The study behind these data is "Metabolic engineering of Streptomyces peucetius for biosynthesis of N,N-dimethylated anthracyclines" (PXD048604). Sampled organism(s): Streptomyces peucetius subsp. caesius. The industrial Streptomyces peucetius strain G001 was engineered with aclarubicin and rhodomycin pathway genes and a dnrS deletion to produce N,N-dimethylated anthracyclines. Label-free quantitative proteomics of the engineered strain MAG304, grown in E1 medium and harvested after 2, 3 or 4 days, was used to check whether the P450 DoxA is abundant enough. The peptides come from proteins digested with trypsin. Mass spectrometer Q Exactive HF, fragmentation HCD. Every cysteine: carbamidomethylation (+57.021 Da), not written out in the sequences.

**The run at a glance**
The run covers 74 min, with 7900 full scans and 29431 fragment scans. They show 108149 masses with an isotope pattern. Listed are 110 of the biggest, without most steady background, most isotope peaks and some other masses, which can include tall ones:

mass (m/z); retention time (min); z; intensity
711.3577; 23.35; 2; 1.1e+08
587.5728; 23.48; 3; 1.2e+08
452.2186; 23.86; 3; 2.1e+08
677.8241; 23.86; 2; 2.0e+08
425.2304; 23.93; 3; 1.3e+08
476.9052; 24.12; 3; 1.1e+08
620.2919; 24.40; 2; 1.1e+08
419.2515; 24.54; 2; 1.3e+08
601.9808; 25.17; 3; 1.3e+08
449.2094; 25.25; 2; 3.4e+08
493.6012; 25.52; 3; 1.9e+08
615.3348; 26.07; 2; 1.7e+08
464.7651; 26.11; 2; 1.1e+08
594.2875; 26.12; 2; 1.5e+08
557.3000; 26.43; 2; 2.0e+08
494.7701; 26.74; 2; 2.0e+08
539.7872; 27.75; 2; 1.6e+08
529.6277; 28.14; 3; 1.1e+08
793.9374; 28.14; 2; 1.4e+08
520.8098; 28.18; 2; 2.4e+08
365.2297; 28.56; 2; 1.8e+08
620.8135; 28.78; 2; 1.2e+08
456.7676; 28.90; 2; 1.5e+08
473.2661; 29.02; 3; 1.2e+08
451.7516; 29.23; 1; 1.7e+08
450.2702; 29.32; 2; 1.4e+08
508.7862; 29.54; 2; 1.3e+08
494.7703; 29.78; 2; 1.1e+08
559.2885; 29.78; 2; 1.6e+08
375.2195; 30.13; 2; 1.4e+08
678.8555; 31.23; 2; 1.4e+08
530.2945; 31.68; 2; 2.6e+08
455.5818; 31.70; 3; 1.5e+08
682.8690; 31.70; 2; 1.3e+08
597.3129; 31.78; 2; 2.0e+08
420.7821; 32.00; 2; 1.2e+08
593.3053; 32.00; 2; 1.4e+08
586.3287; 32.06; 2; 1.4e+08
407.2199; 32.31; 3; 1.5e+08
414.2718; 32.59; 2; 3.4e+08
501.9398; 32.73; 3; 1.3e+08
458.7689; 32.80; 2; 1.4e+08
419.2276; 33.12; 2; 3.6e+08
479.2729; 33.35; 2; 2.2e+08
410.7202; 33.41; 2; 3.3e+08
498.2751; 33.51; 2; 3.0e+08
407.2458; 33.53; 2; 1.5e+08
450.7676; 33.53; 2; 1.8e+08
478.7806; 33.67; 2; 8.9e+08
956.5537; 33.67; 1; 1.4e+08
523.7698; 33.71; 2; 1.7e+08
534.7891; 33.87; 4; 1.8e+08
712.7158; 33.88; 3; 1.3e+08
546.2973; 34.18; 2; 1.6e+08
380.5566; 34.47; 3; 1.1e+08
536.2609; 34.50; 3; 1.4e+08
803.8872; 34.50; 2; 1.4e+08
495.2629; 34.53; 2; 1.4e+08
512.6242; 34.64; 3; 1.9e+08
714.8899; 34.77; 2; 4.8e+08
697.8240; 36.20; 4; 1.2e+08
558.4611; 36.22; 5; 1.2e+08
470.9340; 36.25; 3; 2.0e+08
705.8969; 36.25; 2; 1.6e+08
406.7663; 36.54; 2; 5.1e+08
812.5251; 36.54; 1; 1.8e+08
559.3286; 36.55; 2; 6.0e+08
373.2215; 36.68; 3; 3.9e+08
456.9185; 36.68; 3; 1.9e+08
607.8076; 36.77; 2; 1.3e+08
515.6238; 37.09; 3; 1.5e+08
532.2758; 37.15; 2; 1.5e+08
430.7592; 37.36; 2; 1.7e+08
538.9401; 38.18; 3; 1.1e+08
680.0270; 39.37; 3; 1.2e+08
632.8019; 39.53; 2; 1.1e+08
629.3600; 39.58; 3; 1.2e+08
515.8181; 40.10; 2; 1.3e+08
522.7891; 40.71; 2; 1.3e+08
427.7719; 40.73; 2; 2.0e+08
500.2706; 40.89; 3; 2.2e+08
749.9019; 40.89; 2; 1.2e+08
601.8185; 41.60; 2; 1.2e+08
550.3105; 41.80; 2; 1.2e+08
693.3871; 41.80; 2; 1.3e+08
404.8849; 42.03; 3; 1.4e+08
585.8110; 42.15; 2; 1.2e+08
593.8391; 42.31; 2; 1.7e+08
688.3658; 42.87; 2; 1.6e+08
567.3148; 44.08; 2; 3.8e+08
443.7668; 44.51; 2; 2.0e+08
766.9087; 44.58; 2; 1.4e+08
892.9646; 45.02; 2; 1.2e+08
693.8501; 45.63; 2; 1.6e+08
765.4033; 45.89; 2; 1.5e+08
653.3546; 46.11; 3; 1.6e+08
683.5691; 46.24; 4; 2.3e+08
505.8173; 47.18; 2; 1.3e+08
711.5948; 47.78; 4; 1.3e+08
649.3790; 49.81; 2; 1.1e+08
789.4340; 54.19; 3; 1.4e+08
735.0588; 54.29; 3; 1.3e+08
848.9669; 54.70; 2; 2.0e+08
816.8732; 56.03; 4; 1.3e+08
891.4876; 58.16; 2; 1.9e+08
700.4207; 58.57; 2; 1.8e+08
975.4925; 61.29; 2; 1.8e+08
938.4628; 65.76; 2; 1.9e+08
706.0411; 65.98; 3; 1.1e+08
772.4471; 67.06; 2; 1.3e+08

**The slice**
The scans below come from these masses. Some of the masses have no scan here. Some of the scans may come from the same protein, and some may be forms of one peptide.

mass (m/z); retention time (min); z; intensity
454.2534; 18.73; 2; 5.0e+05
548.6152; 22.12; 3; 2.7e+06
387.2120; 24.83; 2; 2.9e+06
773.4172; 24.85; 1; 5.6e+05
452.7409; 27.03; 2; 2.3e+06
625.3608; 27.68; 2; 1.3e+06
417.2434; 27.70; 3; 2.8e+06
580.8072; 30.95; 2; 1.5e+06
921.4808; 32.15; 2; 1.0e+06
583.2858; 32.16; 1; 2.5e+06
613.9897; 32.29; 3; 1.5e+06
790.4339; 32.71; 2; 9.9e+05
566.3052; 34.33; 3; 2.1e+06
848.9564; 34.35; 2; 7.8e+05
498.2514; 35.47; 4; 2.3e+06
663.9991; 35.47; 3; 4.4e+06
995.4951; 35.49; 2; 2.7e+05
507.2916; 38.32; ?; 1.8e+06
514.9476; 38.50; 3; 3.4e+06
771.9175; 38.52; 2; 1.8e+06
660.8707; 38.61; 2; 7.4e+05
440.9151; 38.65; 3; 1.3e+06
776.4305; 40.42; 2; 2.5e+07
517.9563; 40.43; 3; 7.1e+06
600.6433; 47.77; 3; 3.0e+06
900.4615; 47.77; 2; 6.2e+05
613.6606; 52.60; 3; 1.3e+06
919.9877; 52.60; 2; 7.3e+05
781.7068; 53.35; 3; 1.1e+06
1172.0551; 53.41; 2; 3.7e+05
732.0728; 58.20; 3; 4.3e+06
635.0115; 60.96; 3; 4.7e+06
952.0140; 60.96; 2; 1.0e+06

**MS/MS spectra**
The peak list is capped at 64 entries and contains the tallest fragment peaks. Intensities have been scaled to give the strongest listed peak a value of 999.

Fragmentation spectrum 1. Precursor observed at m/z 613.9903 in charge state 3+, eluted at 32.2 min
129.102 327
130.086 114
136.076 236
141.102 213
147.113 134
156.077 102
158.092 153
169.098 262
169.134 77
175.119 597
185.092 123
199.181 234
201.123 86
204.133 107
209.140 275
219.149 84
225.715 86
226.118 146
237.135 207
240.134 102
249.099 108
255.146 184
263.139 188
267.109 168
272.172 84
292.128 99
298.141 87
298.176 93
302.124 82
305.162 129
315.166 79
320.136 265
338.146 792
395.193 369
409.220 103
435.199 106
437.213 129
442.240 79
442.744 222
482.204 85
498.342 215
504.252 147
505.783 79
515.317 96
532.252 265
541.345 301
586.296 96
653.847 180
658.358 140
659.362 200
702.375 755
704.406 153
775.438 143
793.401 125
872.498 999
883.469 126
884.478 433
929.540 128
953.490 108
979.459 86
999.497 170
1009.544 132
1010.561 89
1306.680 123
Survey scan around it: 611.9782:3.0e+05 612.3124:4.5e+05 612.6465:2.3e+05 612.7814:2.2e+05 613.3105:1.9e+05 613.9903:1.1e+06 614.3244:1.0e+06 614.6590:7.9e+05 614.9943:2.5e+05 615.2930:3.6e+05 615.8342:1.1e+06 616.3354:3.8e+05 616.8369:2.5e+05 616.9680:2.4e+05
Likeliest peptide: AEHVPPAEHPAYPVGLR [very strong, 99%]
Peak assignments: 136.08 -> Imm-Y; 158.09 -> y1-NH3; 175.12 -> y1; 298.14 -> internal PAE; 320.14 -> b3-H2O; 338.15 -> b3; 395.19 -> internal PPAE; 409.22 -> a4; 435.20 -> internal PAEH; 437.21 -> b4; 532.25 -> internal PPAEH; 541.35 -> y5; 653.85 -> y12++; 702.38 -> y13++; 704.41 -> y6; 775.44 -> y7; 872.50 -> y8; 1009.54 -> y9; 1306.68 -> y12

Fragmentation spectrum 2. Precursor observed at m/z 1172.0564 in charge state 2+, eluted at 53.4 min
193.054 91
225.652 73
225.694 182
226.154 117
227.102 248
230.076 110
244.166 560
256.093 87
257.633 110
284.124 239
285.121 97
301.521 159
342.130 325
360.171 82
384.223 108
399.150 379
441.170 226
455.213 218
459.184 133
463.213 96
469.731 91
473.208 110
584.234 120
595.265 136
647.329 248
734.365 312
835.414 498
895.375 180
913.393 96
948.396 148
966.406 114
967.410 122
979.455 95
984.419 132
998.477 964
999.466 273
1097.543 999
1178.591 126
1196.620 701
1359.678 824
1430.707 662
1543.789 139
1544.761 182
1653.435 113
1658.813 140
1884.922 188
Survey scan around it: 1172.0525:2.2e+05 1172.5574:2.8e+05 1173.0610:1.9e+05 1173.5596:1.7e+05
Likeliest peptide: TDGGAGPEDLAYVVYTSGSTGTPK [very strong, 99%]
Peak assignments: 226.15 -> y2-H2O; 227.10 -> internal PE; 230.08 -> internal DGG; 244.17 -> y2; 256.09 -> b3-H2O; 284.12 -> internal GPE; 342.13 -> internal PED; 384.22 -> y4-H2O; 399.15 -> internal GPED; 441.17 -> b6-H2O; 455.21 -> internal PEDL; 459.18 -> b6; 647.33 -> y7; 734.37 -> y8; 835.41 -> y9; 895.38 -> b10-H2O; 913.39 -> b10; 966.41 -> b11-H2O; 967.41 -> b11-H2O M+1; 984.42 -> b11; 998.48 -> y10; 1097.54 -> y11; 1178.59 -> y12-H2O; 1196.62 -> y12; 1359.68 -> y13; 1430.71 -> y14; 1543.79 -> y15; 1658.81 -> y16; 1884.92 -> y18

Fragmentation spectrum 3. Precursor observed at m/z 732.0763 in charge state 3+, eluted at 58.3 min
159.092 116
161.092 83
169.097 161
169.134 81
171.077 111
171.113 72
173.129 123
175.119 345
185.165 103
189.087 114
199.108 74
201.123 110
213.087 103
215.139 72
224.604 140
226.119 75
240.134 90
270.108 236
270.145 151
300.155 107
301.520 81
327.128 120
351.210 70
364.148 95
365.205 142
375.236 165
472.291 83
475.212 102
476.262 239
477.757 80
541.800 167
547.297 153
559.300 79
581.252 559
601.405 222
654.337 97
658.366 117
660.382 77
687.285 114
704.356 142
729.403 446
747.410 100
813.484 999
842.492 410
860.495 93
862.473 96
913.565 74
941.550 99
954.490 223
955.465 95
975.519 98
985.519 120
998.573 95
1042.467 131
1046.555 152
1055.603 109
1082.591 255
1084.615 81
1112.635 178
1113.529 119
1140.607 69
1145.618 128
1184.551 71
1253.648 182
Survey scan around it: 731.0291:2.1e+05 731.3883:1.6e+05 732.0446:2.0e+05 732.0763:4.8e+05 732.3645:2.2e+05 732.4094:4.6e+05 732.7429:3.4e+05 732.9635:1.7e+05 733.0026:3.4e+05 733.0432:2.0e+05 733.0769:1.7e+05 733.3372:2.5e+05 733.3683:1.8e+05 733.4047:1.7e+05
Likeliest peptide: SRAPFVALVGGGPGDPDLITVR [very strong, 99%]
Peak assignments: 169.10 -> internal AP; 171.11 -> internal VA; 173.13 -> internal TV-CO; 175.12 -> y1; 201.12 -> internal TV; 213.09 -> internal DP; 215.14 -> internal IT; 270.11 -> internal PGD; 327.13 -> internal GPGD; 365.21 -> b7++; 375.24 -> y3; 541.80 -> y10++; 559.30 -> b5; 601.41 -> y5; 658.37 -> b6; 729.40 -> b7; 813.48 -> y7; 842.49 -> b8; 913.57 -> a9; 941.55 -> b9; 985.52 -> y9; 998.57 -> b10; 1055.60 -> b11; 1082.59 -> y10; 1112.64 -> b12; 1253.65 -> y13

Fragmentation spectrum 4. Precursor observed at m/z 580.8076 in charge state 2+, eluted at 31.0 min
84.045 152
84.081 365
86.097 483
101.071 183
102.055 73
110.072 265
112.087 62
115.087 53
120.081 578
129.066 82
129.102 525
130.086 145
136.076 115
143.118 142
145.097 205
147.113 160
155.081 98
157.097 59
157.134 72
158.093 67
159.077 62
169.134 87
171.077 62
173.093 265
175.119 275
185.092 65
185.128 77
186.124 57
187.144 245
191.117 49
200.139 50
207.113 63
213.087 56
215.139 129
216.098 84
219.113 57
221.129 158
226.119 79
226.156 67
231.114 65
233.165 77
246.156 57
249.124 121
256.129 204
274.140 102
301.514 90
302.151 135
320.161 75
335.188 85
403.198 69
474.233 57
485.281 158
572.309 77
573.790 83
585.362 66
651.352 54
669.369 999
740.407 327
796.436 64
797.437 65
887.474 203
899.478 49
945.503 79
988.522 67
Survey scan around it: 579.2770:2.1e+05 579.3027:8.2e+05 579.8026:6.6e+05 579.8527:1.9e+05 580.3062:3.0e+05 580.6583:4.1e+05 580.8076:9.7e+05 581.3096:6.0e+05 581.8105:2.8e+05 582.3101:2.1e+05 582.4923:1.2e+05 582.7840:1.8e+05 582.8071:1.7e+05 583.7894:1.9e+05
Likeliest peptide: TATFAPSPGVGR [very strong, 99%]
Peak assignments: 112.09 -> Imm-R-NH3; 120.08 -> Imm-F; 129.10 -> internal GV-CO; 145.10 -> a2; 155.08 -> b2-H2O; 157.10 -> internal GV; 158.09 -> y1-NH3; 173.09 -> b2; 175.12 -> y1; 185.09 -> internal PS; 191.12 -> internal FA-CO; 219.11 -> internal FA; 221.13 -> internal TF-CO; 231.11 -> internal TF-H2O; 249.12 -> internal TF; 256.13 -> b3-H2O; 274.14 -> b3; 302.15 -> internal ATF-H2O; 320.16 -> internal ATF; 335.19 -> y7++; 403.20 -> b4-H2O; 474.23 -> b5-H2O; 485.28 -> y5; 651.35 -> y7-H2O; 669.37 -> y7; 740.41 -> y8; 887.47 -> y9; 988.52 -> y10

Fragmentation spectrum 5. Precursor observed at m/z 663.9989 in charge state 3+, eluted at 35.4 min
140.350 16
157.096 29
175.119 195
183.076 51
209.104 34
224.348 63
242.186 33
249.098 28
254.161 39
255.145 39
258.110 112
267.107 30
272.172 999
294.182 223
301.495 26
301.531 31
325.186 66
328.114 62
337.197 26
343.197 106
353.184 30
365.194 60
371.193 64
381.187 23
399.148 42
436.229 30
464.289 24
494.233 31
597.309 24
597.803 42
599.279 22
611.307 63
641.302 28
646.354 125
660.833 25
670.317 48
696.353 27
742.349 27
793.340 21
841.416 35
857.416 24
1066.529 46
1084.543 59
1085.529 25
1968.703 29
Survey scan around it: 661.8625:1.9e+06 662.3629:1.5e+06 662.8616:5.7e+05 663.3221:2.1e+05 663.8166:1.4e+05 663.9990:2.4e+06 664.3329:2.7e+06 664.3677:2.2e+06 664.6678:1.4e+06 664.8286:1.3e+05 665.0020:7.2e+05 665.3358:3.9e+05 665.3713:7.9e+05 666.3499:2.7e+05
Likeliest peptide: GVAHEFTVVSGHVAPDDPR [very strong, 99%]
Peak assignments: 157.10 -> b2; 175.12 -> y1; 209.10 -> internal AH; 249.10 -> internal HE-H2O; 254.16 -> y2-H2O; 255.15 -> y2-NH3; 267.11 -> internal HE; 272.17 -> y2; 328.11 -> internal PDD; 337.20 -> a4; 343.20 -> internal VVSG; 365.19 -> b4; 381.19 -> internal VSGH; 399.15 -> internal APDD; 494.23 -> b5; 599.28 -> y5; 611.31 -> b12++; 641.30 -> b6; 660.83 -> b13++; 670.32 -> y6; 696.35 -> b14++; 742.35 -> b7; 841.42 -> b8; 1066.53 -> b11-H2O; 1084.54 -> b11

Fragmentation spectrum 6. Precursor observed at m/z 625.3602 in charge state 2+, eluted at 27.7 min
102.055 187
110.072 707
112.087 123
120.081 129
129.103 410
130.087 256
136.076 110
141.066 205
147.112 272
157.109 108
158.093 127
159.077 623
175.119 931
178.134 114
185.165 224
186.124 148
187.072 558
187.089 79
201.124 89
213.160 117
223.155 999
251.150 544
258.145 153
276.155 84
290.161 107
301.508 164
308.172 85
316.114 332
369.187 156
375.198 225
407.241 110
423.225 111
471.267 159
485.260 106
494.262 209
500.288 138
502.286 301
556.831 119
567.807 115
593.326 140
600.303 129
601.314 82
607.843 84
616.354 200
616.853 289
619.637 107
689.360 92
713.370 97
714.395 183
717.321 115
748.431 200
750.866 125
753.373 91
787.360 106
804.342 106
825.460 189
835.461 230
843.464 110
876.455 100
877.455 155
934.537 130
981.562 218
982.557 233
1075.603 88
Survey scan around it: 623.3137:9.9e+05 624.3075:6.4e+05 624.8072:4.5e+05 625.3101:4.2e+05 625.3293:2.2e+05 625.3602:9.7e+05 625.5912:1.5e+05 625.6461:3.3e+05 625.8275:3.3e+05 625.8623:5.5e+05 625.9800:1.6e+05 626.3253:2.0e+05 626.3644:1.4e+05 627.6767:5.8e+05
Likeliest peptide: HIGVILDGNRR [strong, 85%]; alternatively other [very weak, 15%]
Peak assignments: 110.07 -> Imm-H; 112.09 -> Imm-R-NH3; 157.11 -> y1-H2O; 158.09 -> y1-NH3; 175.12 -> y1; 185.17 -> internal VI-CO; 213.16 -> internal VI; 223.16 -> a2; 251.15 -> b2; 290.16 -> b3-H2O; 308.17 -> b3; 407.24 -> b4; 485.26 -> y4-NH3; 500.29 -> y9++; 502.29 -> y4; 556.83 -> y10++; 616.35 -> parent-H2O++; 616.85 -> parent-NH3++; 713.37 -> y6-NH3; 748.43 -> b7; 981.56 -> y9-H2O; 982.56 -> y9-H2O M+1; 1075.60 -> b10

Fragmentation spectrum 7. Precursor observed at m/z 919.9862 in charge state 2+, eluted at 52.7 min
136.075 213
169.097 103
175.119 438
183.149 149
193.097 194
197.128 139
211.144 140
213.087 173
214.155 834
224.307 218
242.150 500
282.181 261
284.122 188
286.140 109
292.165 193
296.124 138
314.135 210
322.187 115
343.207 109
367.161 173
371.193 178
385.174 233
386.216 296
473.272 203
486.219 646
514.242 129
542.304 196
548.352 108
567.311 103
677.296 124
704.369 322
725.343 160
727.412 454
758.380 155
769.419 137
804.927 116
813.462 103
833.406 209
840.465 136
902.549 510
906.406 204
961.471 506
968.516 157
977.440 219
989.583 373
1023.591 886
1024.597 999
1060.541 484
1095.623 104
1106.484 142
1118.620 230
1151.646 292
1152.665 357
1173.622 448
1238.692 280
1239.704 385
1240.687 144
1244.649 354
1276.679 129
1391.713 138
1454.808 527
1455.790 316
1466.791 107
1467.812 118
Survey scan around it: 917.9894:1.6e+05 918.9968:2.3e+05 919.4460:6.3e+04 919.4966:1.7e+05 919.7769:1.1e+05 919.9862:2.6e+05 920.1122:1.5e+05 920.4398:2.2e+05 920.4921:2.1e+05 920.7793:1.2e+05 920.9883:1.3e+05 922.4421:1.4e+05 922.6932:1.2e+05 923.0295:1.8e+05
Likeliest peptide: APDTPLALVQEGTTAAQR [very strong, 99%]
Peak assignments: 169.10 -> b2; 175.12 -> y1; 282.18 -> internal PLA; 284.12 -> b3; 296.12 -> internal PDT-H2O; 314.14 -> internal PDT; 367.16 -> b4-H2O; 385.17 -> b4; 704.37 -> y7; 769.42 -> y15-H2O++; 833.41 -> y8; 961.47 -> y9; 1060.54 -> y10; 1173.62 -> y11; 1244.65 -> y12; 1454.81 -> y14

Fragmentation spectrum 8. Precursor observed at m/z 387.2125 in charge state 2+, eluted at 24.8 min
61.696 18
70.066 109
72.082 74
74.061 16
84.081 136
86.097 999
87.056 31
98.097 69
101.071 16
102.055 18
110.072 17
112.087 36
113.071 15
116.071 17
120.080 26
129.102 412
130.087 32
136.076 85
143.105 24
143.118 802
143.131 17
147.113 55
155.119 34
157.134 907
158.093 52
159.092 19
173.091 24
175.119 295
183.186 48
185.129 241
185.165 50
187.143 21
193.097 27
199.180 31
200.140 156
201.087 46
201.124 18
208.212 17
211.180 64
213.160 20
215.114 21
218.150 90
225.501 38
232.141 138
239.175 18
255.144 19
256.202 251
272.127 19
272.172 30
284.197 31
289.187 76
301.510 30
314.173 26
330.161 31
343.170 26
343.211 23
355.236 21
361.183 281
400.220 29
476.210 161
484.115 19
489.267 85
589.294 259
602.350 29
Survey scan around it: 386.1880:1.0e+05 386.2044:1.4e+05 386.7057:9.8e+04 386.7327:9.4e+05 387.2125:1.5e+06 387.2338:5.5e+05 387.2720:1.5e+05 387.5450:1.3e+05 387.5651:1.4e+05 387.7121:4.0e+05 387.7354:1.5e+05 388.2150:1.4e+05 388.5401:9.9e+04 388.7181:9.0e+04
Likeliest peptide: AILDEGR [strong, 95%]
Peak assignments: 86.10 -> Imm-L/I; 102.06 -> Imm-E; 112.09 -> Imm-R-NH3; 157.13 -> a2; 158.09 -> y1-NH3; 175.12 -> y1; 185.13 -> b2; 215.11 -> y2-NH3; 232.14 -> y2; 343.17 -> y3-H2O; 361.18 -> y3; 476.21 -> y4; 589.29 -> y5

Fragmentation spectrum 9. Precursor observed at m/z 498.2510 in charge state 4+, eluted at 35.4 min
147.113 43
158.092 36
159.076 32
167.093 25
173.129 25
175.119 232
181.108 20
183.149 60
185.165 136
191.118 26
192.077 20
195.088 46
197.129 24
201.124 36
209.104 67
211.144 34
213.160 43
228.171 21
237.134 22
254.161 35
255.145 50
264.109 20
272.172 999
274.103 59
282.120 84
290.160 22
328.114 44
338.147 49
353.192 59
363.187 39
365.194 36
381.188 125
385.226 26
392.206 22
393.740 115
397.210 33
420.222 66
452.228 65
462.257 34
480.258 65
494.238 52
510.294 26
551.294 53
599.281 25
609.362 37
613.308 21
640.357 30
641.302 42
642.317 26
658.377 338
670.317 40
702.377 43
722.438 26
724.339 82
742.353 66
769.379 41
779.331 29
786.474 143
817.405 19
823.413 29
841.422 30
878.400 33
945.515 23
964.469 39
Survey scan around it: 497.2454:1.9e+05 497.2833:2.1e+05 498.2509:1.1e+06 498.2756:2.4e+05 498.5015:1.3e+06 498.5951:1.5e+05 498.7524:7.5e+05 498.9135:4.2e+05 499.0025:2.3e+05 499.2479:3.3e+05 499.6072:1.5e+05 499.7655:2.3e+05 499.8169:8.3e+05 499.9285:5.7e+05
Same neutral mass as scan 5, at another charge and at about the same time. Recurring here: that scan's b5, b6, b7, b8, y1, y2, y5 and y6.
Likeliest peptide: GVAHEFTVVSGHVAPDDPR [very strong, 99%]
Peak assignments: 158.09 -> y1-NH3; 167.09 -> internal GH-CO; 173.13 -> internal TV-CO; 175.12 -> y1; 181.11 -> internal AH-CO; 195.09 -> internal GH; 201.12 -> internal TV; 209.10 -> internal AH; 237.13 -> internal HV; 254.16 -> y2-H2O; 255.15 -> y2-NH3; 264.11 -> internal SGH-H2O; 272.17 -> y2; 282.12 -> internal SGH; 328.11 -> internal PDD; 338.15 -> internal AHE; 365.19 -> b4; 381.19 -> internal VSGH; 494.24 -> b5; 599.28 -> y5; 613.31 -> a6; 641.30 -> b6; 670.32 -> y6; 724.34 -> b7-H2O; 742.35 -> b7; 769.38 -> y7; 823.41 -> b8-H2O; 841.42 -> b8

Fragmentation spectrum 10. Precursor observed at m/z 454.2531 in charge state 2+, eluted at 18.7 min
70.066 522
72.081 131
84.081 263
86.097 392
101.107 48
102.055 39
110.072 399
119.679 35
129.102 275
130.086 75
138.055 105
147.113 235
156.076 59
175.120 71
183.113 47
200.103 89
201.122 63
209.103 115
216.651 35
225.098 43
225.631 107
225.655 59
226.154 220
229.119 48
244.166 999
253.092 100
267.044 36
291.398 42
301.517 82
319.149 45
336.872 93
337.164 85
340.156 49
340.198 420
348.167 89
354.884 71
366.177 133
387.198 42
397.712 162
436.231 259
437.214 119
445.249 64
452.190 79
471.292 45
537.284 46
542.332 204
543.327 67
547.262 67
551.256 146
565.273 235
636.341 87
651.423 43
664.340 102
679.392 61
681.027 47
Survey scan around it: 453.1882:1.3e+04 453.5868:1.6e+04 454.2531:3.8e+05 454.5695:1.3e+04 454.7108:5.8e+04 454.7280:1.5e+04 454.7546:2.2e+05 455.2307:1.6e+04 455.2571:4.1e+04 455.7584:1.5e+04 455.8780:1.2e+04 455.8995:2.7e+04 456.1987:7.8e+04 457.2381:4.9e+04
Likeliest peptide: LDHAQVPK [very strong, 99%]
Peak assignments: 70.07 -> Imm-P; 72.08 -> Imm-V; 84.08 -> Imm-K-NH3; 86.10 -> Imm-L/I; 101.11 -> Imm-K; 110.07 -> Imm-H; 129.10 -> y1-H2O; 130.09 -> y1-NH3; 147.11 -> y1; 200.10 -> internal AQ; 201.12 -> a2; 209.10 -> internal HA; 225.10 -> internal DH-CO; 226.15 -> y2-H2O; 229.12 -> b2; 244.17 -> y2; 253.09 -> internal DH; 337.16 -> internal HAQ; 340.20 -> y6++; 348.17 -> b3-H2O; 366.18 -> b3; 397.71 -> y7++; 436.23 -> internal HAQV; 437.21 -> b4; 445.25 -> parent-H2O++; 452.19 -> internal DHAQ; 471.29 -> y4; 542.33 -> y5; 547.26 -> b5-H2O; 565.27 -> b5; 664.34 -> b6; 679.39 -> y6

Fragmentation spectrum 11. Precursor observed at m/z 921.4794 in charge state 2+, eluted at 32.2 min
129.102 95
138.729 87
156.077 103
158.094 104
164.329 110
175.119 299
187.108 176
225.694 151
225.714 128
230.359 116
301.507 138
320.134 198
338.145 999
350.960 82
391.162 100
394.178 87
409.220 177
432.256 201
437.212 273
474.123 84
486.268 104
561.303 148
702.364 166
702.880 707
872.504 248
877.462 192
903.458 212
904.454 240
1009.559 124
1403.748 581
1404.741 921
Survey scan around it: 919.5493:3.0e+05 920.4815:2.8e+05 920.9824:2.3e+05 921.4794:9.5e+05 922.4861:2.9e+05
Likeliest peptide: AEHVPPAEHPAYPVGLR via the M+2 peak [strong, 90%]
Peak assignments: 158.09 -> y1-NH3; 175.12 -> y1; 320.13 -> b3-H2O; 338.15 -> b3; 409.22 -> a4; 437.21 -> b4; 702.36 -> b7; 872.50 -> y8; 1009.56 -> y9; 1403.75 -> y13; 1404.74 -> y13 M+1

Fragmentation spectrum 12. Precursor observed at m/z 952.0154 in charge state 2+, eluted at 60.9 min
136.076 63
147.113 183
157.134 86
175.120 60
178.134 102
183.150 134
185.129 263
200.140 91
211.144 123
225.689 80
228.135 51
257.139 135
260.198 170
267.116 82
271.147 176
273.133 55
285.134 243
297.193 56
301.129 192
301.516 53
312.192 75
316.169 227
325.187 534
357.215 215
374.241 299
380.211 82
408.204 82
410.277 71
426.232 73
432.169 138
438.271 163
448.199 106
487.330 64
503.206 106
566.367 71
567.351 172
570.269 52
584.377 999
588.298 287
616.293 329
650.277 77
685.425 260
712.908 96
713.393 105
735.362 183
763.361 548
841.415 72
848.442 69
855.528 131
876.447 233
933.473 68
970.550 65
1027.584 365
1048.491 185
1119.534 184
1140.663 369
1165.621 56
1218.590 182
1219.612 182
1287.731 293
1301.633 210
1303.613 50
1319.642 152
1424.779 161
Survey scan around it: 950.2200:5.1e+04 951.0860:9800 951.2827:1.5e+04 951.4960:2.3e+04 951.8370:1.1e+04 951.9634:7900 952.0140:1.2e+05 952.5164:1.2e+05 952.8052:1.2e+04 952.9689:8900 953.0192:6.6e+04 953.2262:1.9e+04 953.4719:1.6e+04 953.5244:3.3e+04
Likeliest peptide: IAMYHFLGDAVTPLNLK [very strong, 99%]
Peak assignments: 136.08 -> Imm-Y; 147.11 -> y1; 157.13 -> a2; 183.15 -> internal PL-CO; 185.13 -> b2; 200.14 -> internal LN-CO; 211.14 -> internal PL; 228.14 -> internal LN; 257.14 -> internal HF-CO; 260.20 -> y2; 273.13 -> internal YH-CO; 285.13 -> internal HF; 301.13 -> internal YH; 312.19 -> internal TPL; 316.17 -> b3; 325.19 -> internal PLN; 357.22 -> y3-NH3; 374.24 -> y3; 426.23 -> internal TPLN; 432.17 -> internal MYH; 438.27 -> internal PLNL; 448.20 -> internal YHF; 487.33 -> y4; 503.21 -> internal AMYH; 567.35 -> y5-NH3; 584.38 -> y5; 588.30 -> a5; 616.29 -> b5; 685.43 -> y6; 712.91 -> y13++; 735.36 -> a6; 763.36 -> b6; 855.53 -> y8; 876.45 -> b7; 933.47 -> b8; 970.55 -> y9; 1027.58 -> y10; 1048.49 -> b9; 1119.53 -> b10; 1140.66 -> y11; 1218.59 -> b11; 1287.73 -> y12; 1301.63 -> b12-H2O; 1319.64 -> b12; 1424.78 -> y13

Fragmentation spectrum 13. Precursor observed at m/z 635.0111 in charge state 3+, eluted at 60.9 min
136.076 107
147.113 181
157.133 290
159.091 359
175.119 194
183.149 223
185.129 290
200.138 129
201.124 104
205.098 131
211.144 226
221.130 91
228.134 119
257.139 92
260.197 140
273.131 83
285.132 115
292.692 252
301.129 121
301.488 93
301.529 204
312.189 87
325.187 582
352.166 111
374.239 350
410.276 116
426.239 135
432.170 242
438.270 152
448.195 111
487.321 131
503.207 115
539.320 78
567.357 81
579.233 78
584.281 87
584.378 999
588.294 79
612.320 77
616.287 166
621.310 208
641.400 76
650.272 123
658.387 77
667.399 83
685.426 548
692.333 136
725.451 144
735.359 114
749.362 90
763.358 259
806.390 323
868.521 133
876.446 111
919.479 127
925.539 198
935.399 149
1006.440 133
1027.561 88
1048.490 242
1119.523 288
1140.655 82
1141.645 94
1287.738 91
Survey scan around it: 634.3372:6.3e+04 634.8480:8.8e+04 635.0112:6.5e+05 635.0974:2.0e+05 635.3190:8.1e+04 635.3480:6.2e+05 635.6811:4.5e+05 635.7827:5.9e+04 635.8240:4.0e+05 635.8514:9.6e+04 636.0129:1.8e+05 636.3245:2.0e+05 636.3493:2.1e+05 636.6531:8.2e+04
Same neutral mass as scan 12, at another charge and at about the same time. Shared peaks include scan 12's y2, y3, y4, y5, y6, y10, y11 and y12.
Likeliest peptide: IAMYHFLGDAVTPLNLK [very strong, 99%]
Peak assignments: 136.08 -> Imm-Y; 147.11 -> y1; 157.13 -> a2; 183.15 -> internal PL-CO; 185.13 -> b2; 200.14 -> internal LN-CO; 201.12 -> internal VT; 211.14 -> internal PL; 228.13 -> internal LN; 257.14 -> internal HF-CO; 260.20 -> y2; 285.13 -> internal HF; 292.69 -> y5++; 301.13 -> internal YH; 312.19 -> internal TPL; 325.19 -> internal PLN; 374.24 -> y3; 432.17 -> internal MYH; 438.27 -> internal PLNL; 448.20 -> internal YHF; 487.32 -> y4; 503.21 -> internal AMYH; 567.36 -> y5-NH3; 584.38 -> y5; 588.29 -> a5; 616.29 -> b5; 685.43 -> y6; 735.36 -> a6; 763.36 -> b6; 876.45 -> b7; 1027.56 -> y10; 1048.49 -> b9; 1119.52 -> b10; 1140.66 -> y11; 1287.74 -> y12

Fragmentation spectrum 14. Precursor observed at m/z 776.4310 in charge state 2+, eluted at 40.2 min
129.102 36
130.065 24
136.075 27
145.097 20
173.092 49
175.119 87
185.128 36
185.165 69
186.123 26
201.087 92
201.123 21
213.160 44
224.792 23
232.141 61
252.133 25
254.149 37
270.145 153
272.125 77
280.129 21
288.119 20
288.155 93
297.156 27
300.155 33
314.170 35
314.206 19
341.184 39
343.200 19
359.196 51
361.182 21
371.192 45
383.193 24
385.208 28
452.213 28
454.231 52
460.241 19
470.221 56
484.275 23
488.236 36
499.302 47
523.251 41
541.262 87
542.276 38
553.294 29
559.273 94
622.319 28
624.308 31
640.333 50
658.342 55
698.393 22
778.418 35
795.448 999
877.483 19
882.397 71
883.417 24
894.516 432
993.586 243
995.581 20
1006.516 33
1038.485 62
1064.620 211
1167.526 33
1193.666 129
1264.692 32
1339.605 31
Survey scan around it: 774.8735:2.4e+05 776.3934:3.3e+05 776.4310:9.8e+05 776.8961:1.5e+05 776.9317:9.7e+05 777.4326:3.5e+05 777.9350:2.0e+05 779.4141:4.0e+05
Likeliest peptide: SSLAEAVVPAQGPVAR [very strong, 99%]
Peak assignments: 173.09 -> internal AE-CO; 175.12 -> y1; 185.13 -> internal LA; 201.09 -> internal AE; 201.12 -> internal SL; 254.15 -> internal GPV; 270.15 -> b3-H2O; 272.13 -> internal AEA; 288.16 -> b3; 297.16 -> internal PAQ; 300.16 -> internal EAV; 314.17 -> internal LAE; 341.18 -> b4-H2O; 359.20 -> b4; 371.19 -> internal AEAV; 385.21 -> internal LAEA; 460.24 -> a5; 470.22 -> b5-H2O; 488.24 -> b5; 499.30 -> y5; 541.26 -> b6-H2O; 559.27 -> b6; 640.33 -> b7-H2O; 658.34 -> b7; 698.39 -> y7; 778.42 -> y8-NH3; 795.45 -> y8; 877.48 -> y9-NH3; 894.52 -> y9; 993.59 -> y10; 1064.62 -> y11; 1193.67 -> y12; 1264.69 -> y13
Further peaks fit a co-eluting peptide: LVTAEGVSTFEADGR (2+), giving 213.16 -> b2; 232.14 -> y2; 314.21 -> b3; 882.40 -> y8; 1038.49 -> y10; 1167.53 -> y11

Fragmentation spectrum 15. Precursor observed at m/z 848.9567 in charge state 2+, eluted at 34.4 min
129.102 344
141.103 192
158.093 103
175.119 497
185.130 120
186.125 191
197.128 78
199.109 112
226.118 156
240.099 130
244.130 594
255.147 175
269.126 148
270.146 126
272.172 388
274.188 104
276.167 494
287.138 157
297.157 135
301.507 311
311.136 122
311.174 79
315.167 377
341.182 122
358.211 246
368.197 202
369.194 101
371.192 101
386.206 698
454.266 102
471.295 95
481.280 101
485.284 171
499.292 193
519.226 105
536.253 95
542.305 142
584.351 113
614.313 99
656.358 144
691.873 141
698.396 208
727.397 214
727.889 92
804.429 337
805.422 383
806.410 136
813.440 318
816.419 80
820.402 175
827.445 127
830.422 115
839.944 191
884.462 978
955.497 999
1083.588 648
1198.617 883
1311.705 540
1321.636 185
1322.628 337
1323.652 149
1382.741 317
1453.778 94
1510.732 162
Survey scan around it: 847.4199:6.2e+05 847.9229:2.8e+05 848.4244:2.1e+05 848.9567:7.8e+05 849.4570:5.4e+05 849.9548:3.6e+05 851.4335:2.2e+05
Likeliest peptide: SGVAALDKAGENVVNPR [very strong, 99%]
Peak assignments: 158.09 -> y1-NH3; 175.12 -> y1; 185.13 -> internal AL; 226.12 -> b3-H2O; 244.13 -> b3; 255.15 -> y2-NH3; 272.17 -> y2; 297.16 -> b4-H2O; 311.17 -> internal VNP; 315.17 -> b4; 358.21 -> a5; 368.20 -> b5-H2O; 369.19 -> y3-NH3; 371.19 -> internal AALD; 386.21 -> b5; 471.30 -> a6; 481.28 -> b6-H2O; 485.28 -> y4; 499.29 -> b6; 542.31 -> y10++; 584.35 -> y5; 614.31 -> b7; 656.36 -> b14++; 691.87 -> y13++; 698.40 -> y6; 727.40 -> y14++; 805.42 -> y16++; 813.44 -> b9; 827.45 -> y7; 839.94 -> parent-H2O++; 884.46 -> y8; 955.50 -> y9; 1083.59 -> y10; 1198.62 -> y11; 1311.71 -> b14; 1382.74 -> y13; 1453.78 -> y14

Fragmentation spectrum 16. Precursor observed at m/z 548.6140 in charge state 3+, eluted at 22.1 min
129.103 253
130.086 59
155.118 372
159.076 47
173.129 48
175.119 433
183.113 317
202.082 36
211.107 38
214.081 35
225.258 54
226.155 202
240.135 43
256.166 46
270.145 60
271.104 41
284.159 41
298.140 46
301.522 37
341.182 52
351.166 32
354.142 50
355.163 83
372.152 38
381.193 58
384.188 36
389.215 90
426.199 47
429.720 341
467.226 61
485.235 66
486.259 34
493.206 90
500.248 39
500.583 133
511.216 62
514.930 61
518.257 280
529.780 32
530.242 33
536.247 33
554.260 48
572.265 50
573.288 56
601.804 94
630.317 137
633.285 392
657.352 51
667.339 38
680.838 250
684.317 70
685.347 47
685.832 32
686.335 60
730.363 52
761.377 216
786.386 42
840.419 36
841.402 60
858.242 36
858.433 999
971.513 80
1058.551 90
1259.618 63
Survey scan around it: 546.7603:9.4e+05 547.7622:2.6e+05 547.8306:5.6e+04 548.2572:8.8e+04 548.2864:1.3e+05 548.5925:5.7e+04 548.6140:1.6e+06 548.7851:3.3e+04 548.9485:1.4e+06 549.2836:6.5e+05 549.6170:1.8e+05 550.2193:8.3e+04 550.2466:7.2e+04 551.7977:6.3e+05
Likeliest peptide: DVLGGSVSAPEAGDTIR [strong, 90%]
Peak assignments: 175.12 -> y1; 202.08 -> internal GGS; 298.14 -> internal APE; 355.16 -> internal PEAG; 381.19 -> y7++; 429.72 -> y8++; 601.80 -> y12++; 630.32 -> y13++; 761.38 -> y7; 840.42 -> y8-H2O; 841.40 -> y8-NH3; 858.43 -> y8; 1259.62 -> y13

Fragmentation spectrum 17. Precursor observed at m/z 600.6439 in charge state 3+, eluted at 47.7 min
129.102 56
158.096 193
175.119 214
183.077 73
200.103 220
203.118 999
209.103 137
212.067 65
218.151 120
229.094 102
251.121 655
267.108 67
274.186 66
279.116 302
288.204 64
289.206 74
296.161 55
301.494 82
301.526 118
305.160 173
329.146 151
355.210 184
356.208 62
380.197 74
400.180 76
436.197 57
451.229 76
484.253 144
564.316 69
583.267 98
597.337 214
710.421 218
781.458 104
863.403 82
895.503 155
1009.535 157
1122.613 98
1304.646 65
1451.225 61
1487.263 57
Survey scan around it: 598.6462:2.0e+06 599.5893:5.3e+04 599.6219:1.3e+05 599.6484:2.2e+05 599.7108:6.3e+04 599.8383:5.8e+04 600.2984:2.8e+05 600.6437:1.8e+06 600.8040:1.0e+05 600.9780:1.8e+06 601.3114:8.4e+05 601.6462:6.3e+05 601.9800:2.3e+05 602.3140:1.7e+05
Likeliest peptide: FMAQEAINNALIEHAK [very strong, 99%]
Peak assignments: 129.10 -> y1-H2O; 218.15 -> y2; 251.12 -> a2; 279.12 -> b2; 329.15 -> internal AQE; 355.21 -> y3; 451.23 -> internal IEHA; 484.25 -> y4; 597.34 -> y5; 710.42 -> y6; 781.46 -> y7; 895.50 -> y8

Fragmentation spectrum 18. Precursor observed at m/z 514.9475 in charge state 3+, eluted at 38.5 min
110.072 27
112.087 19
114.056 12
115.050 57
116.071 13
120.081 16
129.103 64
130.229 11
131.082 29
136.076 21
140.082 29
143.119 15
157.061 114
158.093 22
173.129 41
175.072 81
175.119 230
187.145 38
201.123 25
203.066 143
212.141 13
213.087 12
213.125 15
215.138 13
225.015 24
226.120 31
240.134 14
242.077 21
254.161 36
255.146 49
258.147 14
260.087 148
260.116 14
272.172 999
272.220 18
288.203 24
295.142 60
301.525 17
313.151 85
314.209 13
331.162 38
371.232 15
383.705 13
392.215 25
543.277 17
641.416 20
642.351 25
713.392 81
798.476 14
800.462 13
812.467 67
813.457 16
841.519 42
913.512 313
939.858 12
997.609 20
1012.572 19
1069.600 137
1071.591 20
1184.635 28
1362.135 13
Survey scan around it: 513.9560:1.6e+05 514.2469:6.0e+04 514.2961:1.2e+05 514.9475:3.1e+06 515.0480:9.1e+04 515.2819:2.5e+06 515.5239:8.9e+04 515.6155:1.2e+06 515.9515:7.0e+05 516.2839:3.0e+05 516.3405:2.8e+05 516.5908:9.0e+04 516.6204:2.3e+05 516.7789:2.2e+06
Likeliest peptide: SDGVTVAVLTGRDPR [strong, 90%]
Peak assignments: 112.09 -> Imm-R-NH3; 158.09 -> y1-NH3; 173.13 -> internal VT-CO; 175.07 -> a2; 175.12 -> y1; 187.15 -> internal LT-CO; 201.12 -> internal VT; 203.07 -> b2; 213.09 -> internal DP; 215.14 -> internal LT; 240.13 -> internal GVT-H2O; 242.08 -> b3-H2O; 254.16 -> y2-H2O; 255.15 -> y2-NH3; 258.15 -> internal GVT; 260.09 -> b3; 272.17 -> y2; 314.21 -> internal VLT; 371.23 -> internal VTVA

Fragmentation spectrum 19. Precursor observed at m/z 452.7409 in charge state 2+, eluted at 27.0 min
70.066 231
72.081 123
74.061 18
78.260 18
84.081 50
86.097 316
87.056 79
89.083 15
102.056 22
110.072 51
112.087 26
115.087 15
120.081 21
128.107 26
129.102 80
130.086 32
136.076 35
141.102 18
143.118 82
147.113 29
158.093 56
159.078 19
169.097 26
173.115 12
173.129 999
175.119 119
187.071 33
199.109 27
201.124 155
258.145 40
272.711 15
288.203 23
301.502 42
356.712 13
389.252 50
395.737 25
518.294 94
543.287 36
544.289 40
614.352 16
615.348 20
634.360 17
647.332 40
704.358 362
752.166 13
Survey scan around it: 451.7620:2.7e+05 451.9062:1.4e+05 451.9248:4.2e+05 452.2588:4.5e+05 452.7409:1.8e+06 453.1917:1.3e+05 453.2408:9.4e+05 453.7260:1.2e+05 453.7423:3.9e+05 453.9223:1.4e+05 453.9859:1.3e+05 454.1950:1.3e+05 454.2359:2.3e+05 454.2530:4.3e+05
Likeliest peptide: SLGEETLR [very strong, 99%]
Peak assignments: 74.06 -> Imm-T; 86.10 -> Imm-L/I; 102.06 -> Imm-E; 112.09 -> Imm-R-NH3; 158.09 -> y1-NH3; 159.08 -> internal GE-CO; 173.13 -> a2; 175.12 -> y1; 187.07 -> internal GE; 201.12 -> b2; 258.15 -> b3; 288.20 -> y2; 389.25 -> y3; 518.29 -> y4; 647.33 -> y5; 704.36 -> y6

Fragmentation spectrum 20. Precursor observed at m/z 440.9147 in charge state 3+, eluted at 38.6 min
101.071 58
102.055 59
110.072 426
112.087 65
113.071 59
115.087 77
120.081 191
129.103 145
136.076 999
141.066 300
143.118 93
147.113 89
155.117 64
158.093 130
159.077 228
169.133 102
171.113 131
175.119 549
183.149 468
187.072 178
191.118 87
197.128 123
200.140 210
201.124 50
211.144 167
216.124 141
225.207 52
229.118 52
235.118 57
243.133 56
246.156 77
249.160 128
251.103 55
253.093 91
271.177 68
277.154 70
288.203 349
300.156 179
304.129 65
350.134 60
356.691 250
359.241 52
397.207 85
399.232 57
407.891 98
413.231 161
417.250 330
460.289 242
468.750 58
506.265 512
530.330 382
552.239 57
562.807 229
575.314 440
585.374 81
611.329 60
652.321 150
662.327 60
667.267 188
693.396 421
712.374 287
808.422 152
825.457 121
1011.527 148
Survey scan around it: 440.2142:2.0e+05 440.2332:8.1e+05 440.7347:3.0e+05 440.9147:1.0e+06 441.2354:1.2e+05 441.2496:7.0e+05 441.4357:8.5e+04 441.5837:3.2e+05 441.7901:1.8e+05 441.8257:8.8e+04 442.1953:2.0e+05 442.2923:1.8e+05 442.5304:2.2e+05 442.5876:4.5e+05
Likeliest peptide: VPLGELHDTLAR [very strong, 99%]
Peak assignments: 102.06 -> Imm-E; 110.07 -> Imm-H; 112.09 -> Imm-R-NH3; 158.09 -> y1-NH3; 169.13 -> a2; 175.12 -> y1; 197.13 -> b2; 246.16 -> y2; 300.16 -> internal LGE; 356.69 -> y6++; 359.24 -> y3; 397.21 -> internal PLGE; 407.89 -> y11+++; 413.23 -> y7++; 460.29 -> y4; 468.75 -> y8-H2O++; 506.27 -> y9++; 562.81 -> y10++; 575.31 -> y5; 611.33 -> y11++; 712.37 -> y6; 825.46 -> y7; 1011.53 -> y9

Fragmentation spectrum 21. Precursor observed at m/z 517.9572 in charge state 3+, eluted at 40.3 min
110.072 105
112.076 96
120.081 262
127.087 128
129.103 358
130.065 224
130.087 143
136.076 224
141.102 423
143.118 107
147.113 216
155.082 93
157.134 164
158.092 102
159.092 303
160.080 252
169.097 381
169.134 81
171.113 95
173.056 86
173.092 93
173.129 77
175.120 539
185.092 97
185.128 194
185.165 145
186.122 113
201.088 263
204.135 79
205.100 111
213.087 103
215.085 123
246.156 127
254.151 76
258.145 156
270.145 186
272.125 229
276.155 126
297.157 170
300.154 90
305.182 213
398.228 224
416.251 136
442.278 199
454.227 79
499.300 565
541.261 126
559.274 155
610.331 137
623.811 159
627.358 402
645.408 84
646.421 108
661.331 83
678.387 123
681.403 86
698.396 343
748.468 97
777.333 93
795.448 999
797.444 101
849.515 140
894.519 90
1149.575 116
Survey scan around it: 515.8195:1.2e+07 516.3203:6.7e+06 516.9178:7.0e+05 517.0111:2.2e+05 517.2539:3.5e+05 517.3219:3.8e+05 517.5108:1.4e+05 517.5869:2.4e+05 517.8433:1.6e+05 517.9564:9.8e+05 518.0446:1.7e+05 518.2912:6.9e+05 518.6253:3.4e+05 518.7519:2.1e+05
Same neutral mass as scan 14, in a different charge state and at about the same time. Shared peaks include scan 14's b6, y1, y5, y7, y8 and y9.
Likeliest peptide: SSLAEAVVPAQGPVAR [very strong, 99%]
Peak assignments: 158.09 -> y1-NH3; 175.12 -> y1; 246.16 -> y2; 254.15 -> internal GPV; 270.15 -> b3-H2O; 272.13 -> internal AEA; 297.16 -> internal PAQ; 300.15 -> internal EAV; 398.23 -> y8++; 442.28 -> y4; 499.30 -> y5; 541.26 -> b6-H2O; 559.27 -> b6; 610.33 -> y6-NH3; 627.36 -> y6; 698.40 -> y7; 795.45 -> y8; 894.52 -> y9

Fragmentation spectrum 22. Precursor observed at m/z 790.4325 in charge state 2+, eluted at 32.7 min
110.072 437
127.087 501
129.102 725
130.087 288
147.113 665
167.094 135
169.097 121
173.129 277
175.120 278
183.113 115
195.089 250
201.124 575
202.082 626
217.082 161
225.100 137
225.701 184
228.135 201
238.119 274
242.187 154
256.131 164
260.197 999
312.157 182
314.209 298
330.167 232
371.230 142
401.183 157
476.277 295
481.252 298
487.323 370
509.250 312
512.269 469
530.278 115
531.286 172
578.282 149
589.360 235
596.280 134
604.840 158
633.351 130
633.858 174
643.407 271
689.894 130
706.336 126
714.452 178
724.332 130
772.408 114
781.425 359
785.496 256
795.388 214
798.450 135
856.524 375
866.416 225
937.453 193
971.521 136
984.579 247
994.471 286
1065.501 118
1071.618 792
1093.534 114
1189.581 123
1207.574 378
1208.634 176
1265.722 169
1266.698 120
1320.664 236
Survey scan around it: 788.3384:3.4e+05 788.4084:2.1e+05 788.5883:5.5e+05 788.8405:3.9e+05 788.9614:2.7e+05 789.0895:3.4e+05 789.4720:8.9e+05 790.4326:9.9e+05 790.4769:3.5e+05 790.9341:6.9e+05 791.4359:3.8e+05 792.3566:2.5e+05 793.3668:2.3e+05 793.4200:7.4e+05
Likeliest peptide: SNIGHSQAAAGVGGIIK [very strong, 98%]
Peak assignments: 110.07 -> Imm-H; 129.10 -> y1-H2O; 130.09 -> y1-NH3; 147.11 -> y1; 167.09 -> internal GH-CO; 195.09 -> internal GH; 202.08 -> b2; 225.10 -> internal HS; 228.14 -> internal NI; 242.19 -> y2-H2O; 260.20 -> y2; 481.25 -> a5; 487.32 -> y5; 509.25 -> b5; 596.28 -> b6; 604.84 -> y13++; 633.35 -> y14++; 633.86 -> y14++ M+1; 643.41 -> y7; 689.89 -> y15++; 706.34 -> b7-H2O; 714.45 -> y8; 724.33 -> b7; 781.43 -> parent-H2O++; 785.50 -> y9; 795.39 -> b8; 856.52 -> y10; 866.42 -> b9; 937.45 -> b10; 984.58 -> y11; 994.47 -> b11; 1071.62 -> y12; 1093.53 -> b12; 1189.58 -> b14-H2O; 1207.57 -> b14; 1320.66 -> b15

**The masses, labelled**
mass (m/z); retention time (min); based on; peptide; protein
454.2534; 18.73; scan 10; LDHAQVPK; Isoprenyl transferase (A0ABY6IIB6)
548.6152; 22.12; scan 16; DVLGGSVSAPEAGDTIR; -
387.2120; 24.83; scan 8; AILDEGR; -
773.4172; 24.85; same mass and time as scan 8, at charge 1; AILDEGR; -
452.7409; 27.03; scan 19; SLGEETLR; -
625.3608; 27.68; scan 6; HIGVILDGNRR; Isoprenyl transferase (A0ABY6IIB6)
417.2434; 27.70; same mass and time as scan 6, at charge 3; HIGVILDGNRR; Isoprenyl transferase (A0ABY6IIB6)
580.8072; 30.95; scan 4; TATFAPSPGVGR; hpnE
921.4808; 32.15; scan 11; AEHVPPAEHPAYPVGLR via the M+2 peak; cobA
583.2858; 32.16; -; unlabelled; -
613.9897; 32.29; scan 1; AEHVPPAEHPAYPVGLR; cobA
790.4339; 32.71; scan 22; SNIGHSQAAAGVGGIIK; -
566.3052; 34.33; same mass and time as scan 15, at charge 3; SGVAALDKAGENVVNPR; -
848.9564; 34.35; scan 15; SGVAALDKAGENVVNPR; -
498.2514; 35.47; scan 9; GVAHEFTVVSGHVAPDDPR; cobA
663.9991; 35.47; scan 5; GVAHEFTVVSGHVAPDDPR; cobA
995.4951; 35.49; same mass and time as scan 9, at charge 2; GVAHEFTVVSGHVAPDDPR; cobA
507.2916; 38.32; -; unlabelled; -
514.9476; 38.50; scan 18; SDGVTVAVLTGRDPR; cobA
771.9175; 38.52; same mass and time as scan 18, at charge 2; SDGVTVAVLTGRDPR; cobA
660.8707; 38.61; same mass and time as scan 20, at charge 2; VPLGELHDTLAR; hpnE
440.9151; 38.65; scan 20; VPLGELHDTLAR; hpnE
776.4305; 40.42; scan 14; SSLAEAVVPAQGPVAR; -
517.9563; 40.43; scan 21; SSLAEAVVPAQGPVAR; -
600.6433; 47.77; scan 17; FMAQEAINNALIEHAK; cobA
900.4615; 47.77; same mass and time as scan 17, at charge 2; FMAQEAINNALIEHAK; cobA
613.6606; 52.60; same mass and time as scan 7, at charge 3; APDTPLALVQEGTTAAQR; cobA
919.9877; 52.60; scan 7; APDTPLALVQEGTTAAQR; cobA
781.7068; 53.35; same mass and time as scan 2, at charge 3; TDGGAGPEDLAYVVYTSGSTGTPK; -
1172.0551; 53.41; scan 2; TDGGAGPEDLAYVVYTSGSTGTPK; -
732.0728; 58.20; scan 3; SRAPFVALVGGGPGDPDLITVR; cobA
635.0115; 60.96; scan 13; IAMYHFLGDAVTPLNLK; -
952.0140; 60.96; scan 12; IAMYHFLGDAVTPLNLK; -

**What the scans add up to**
- Scans 1, 3, 5, 7, 9, 11, 17 and 18: 6 peptides of Uroporphyrinogen-III C-methyltransferase (cobA, A0ABY6I2D4). These scans cover residues 2-18, 128-142, 167-188, 230-245, 302-320 and 357-374 of its 410 residues.
- Scans 4 and 20: 2 peptides of Hydroxysqualene dehydroxylase HpnE (hpnE, A0ABY6IFH2). These scans cover residues 220-231 and 394-405 of its 462 residues.
- Scans 6 and 10: 2 peptides of Isoprenyl transferase (OGH68_23545, A0ABY6IIB6). These scans cover residues 19-37 of its 253 residues.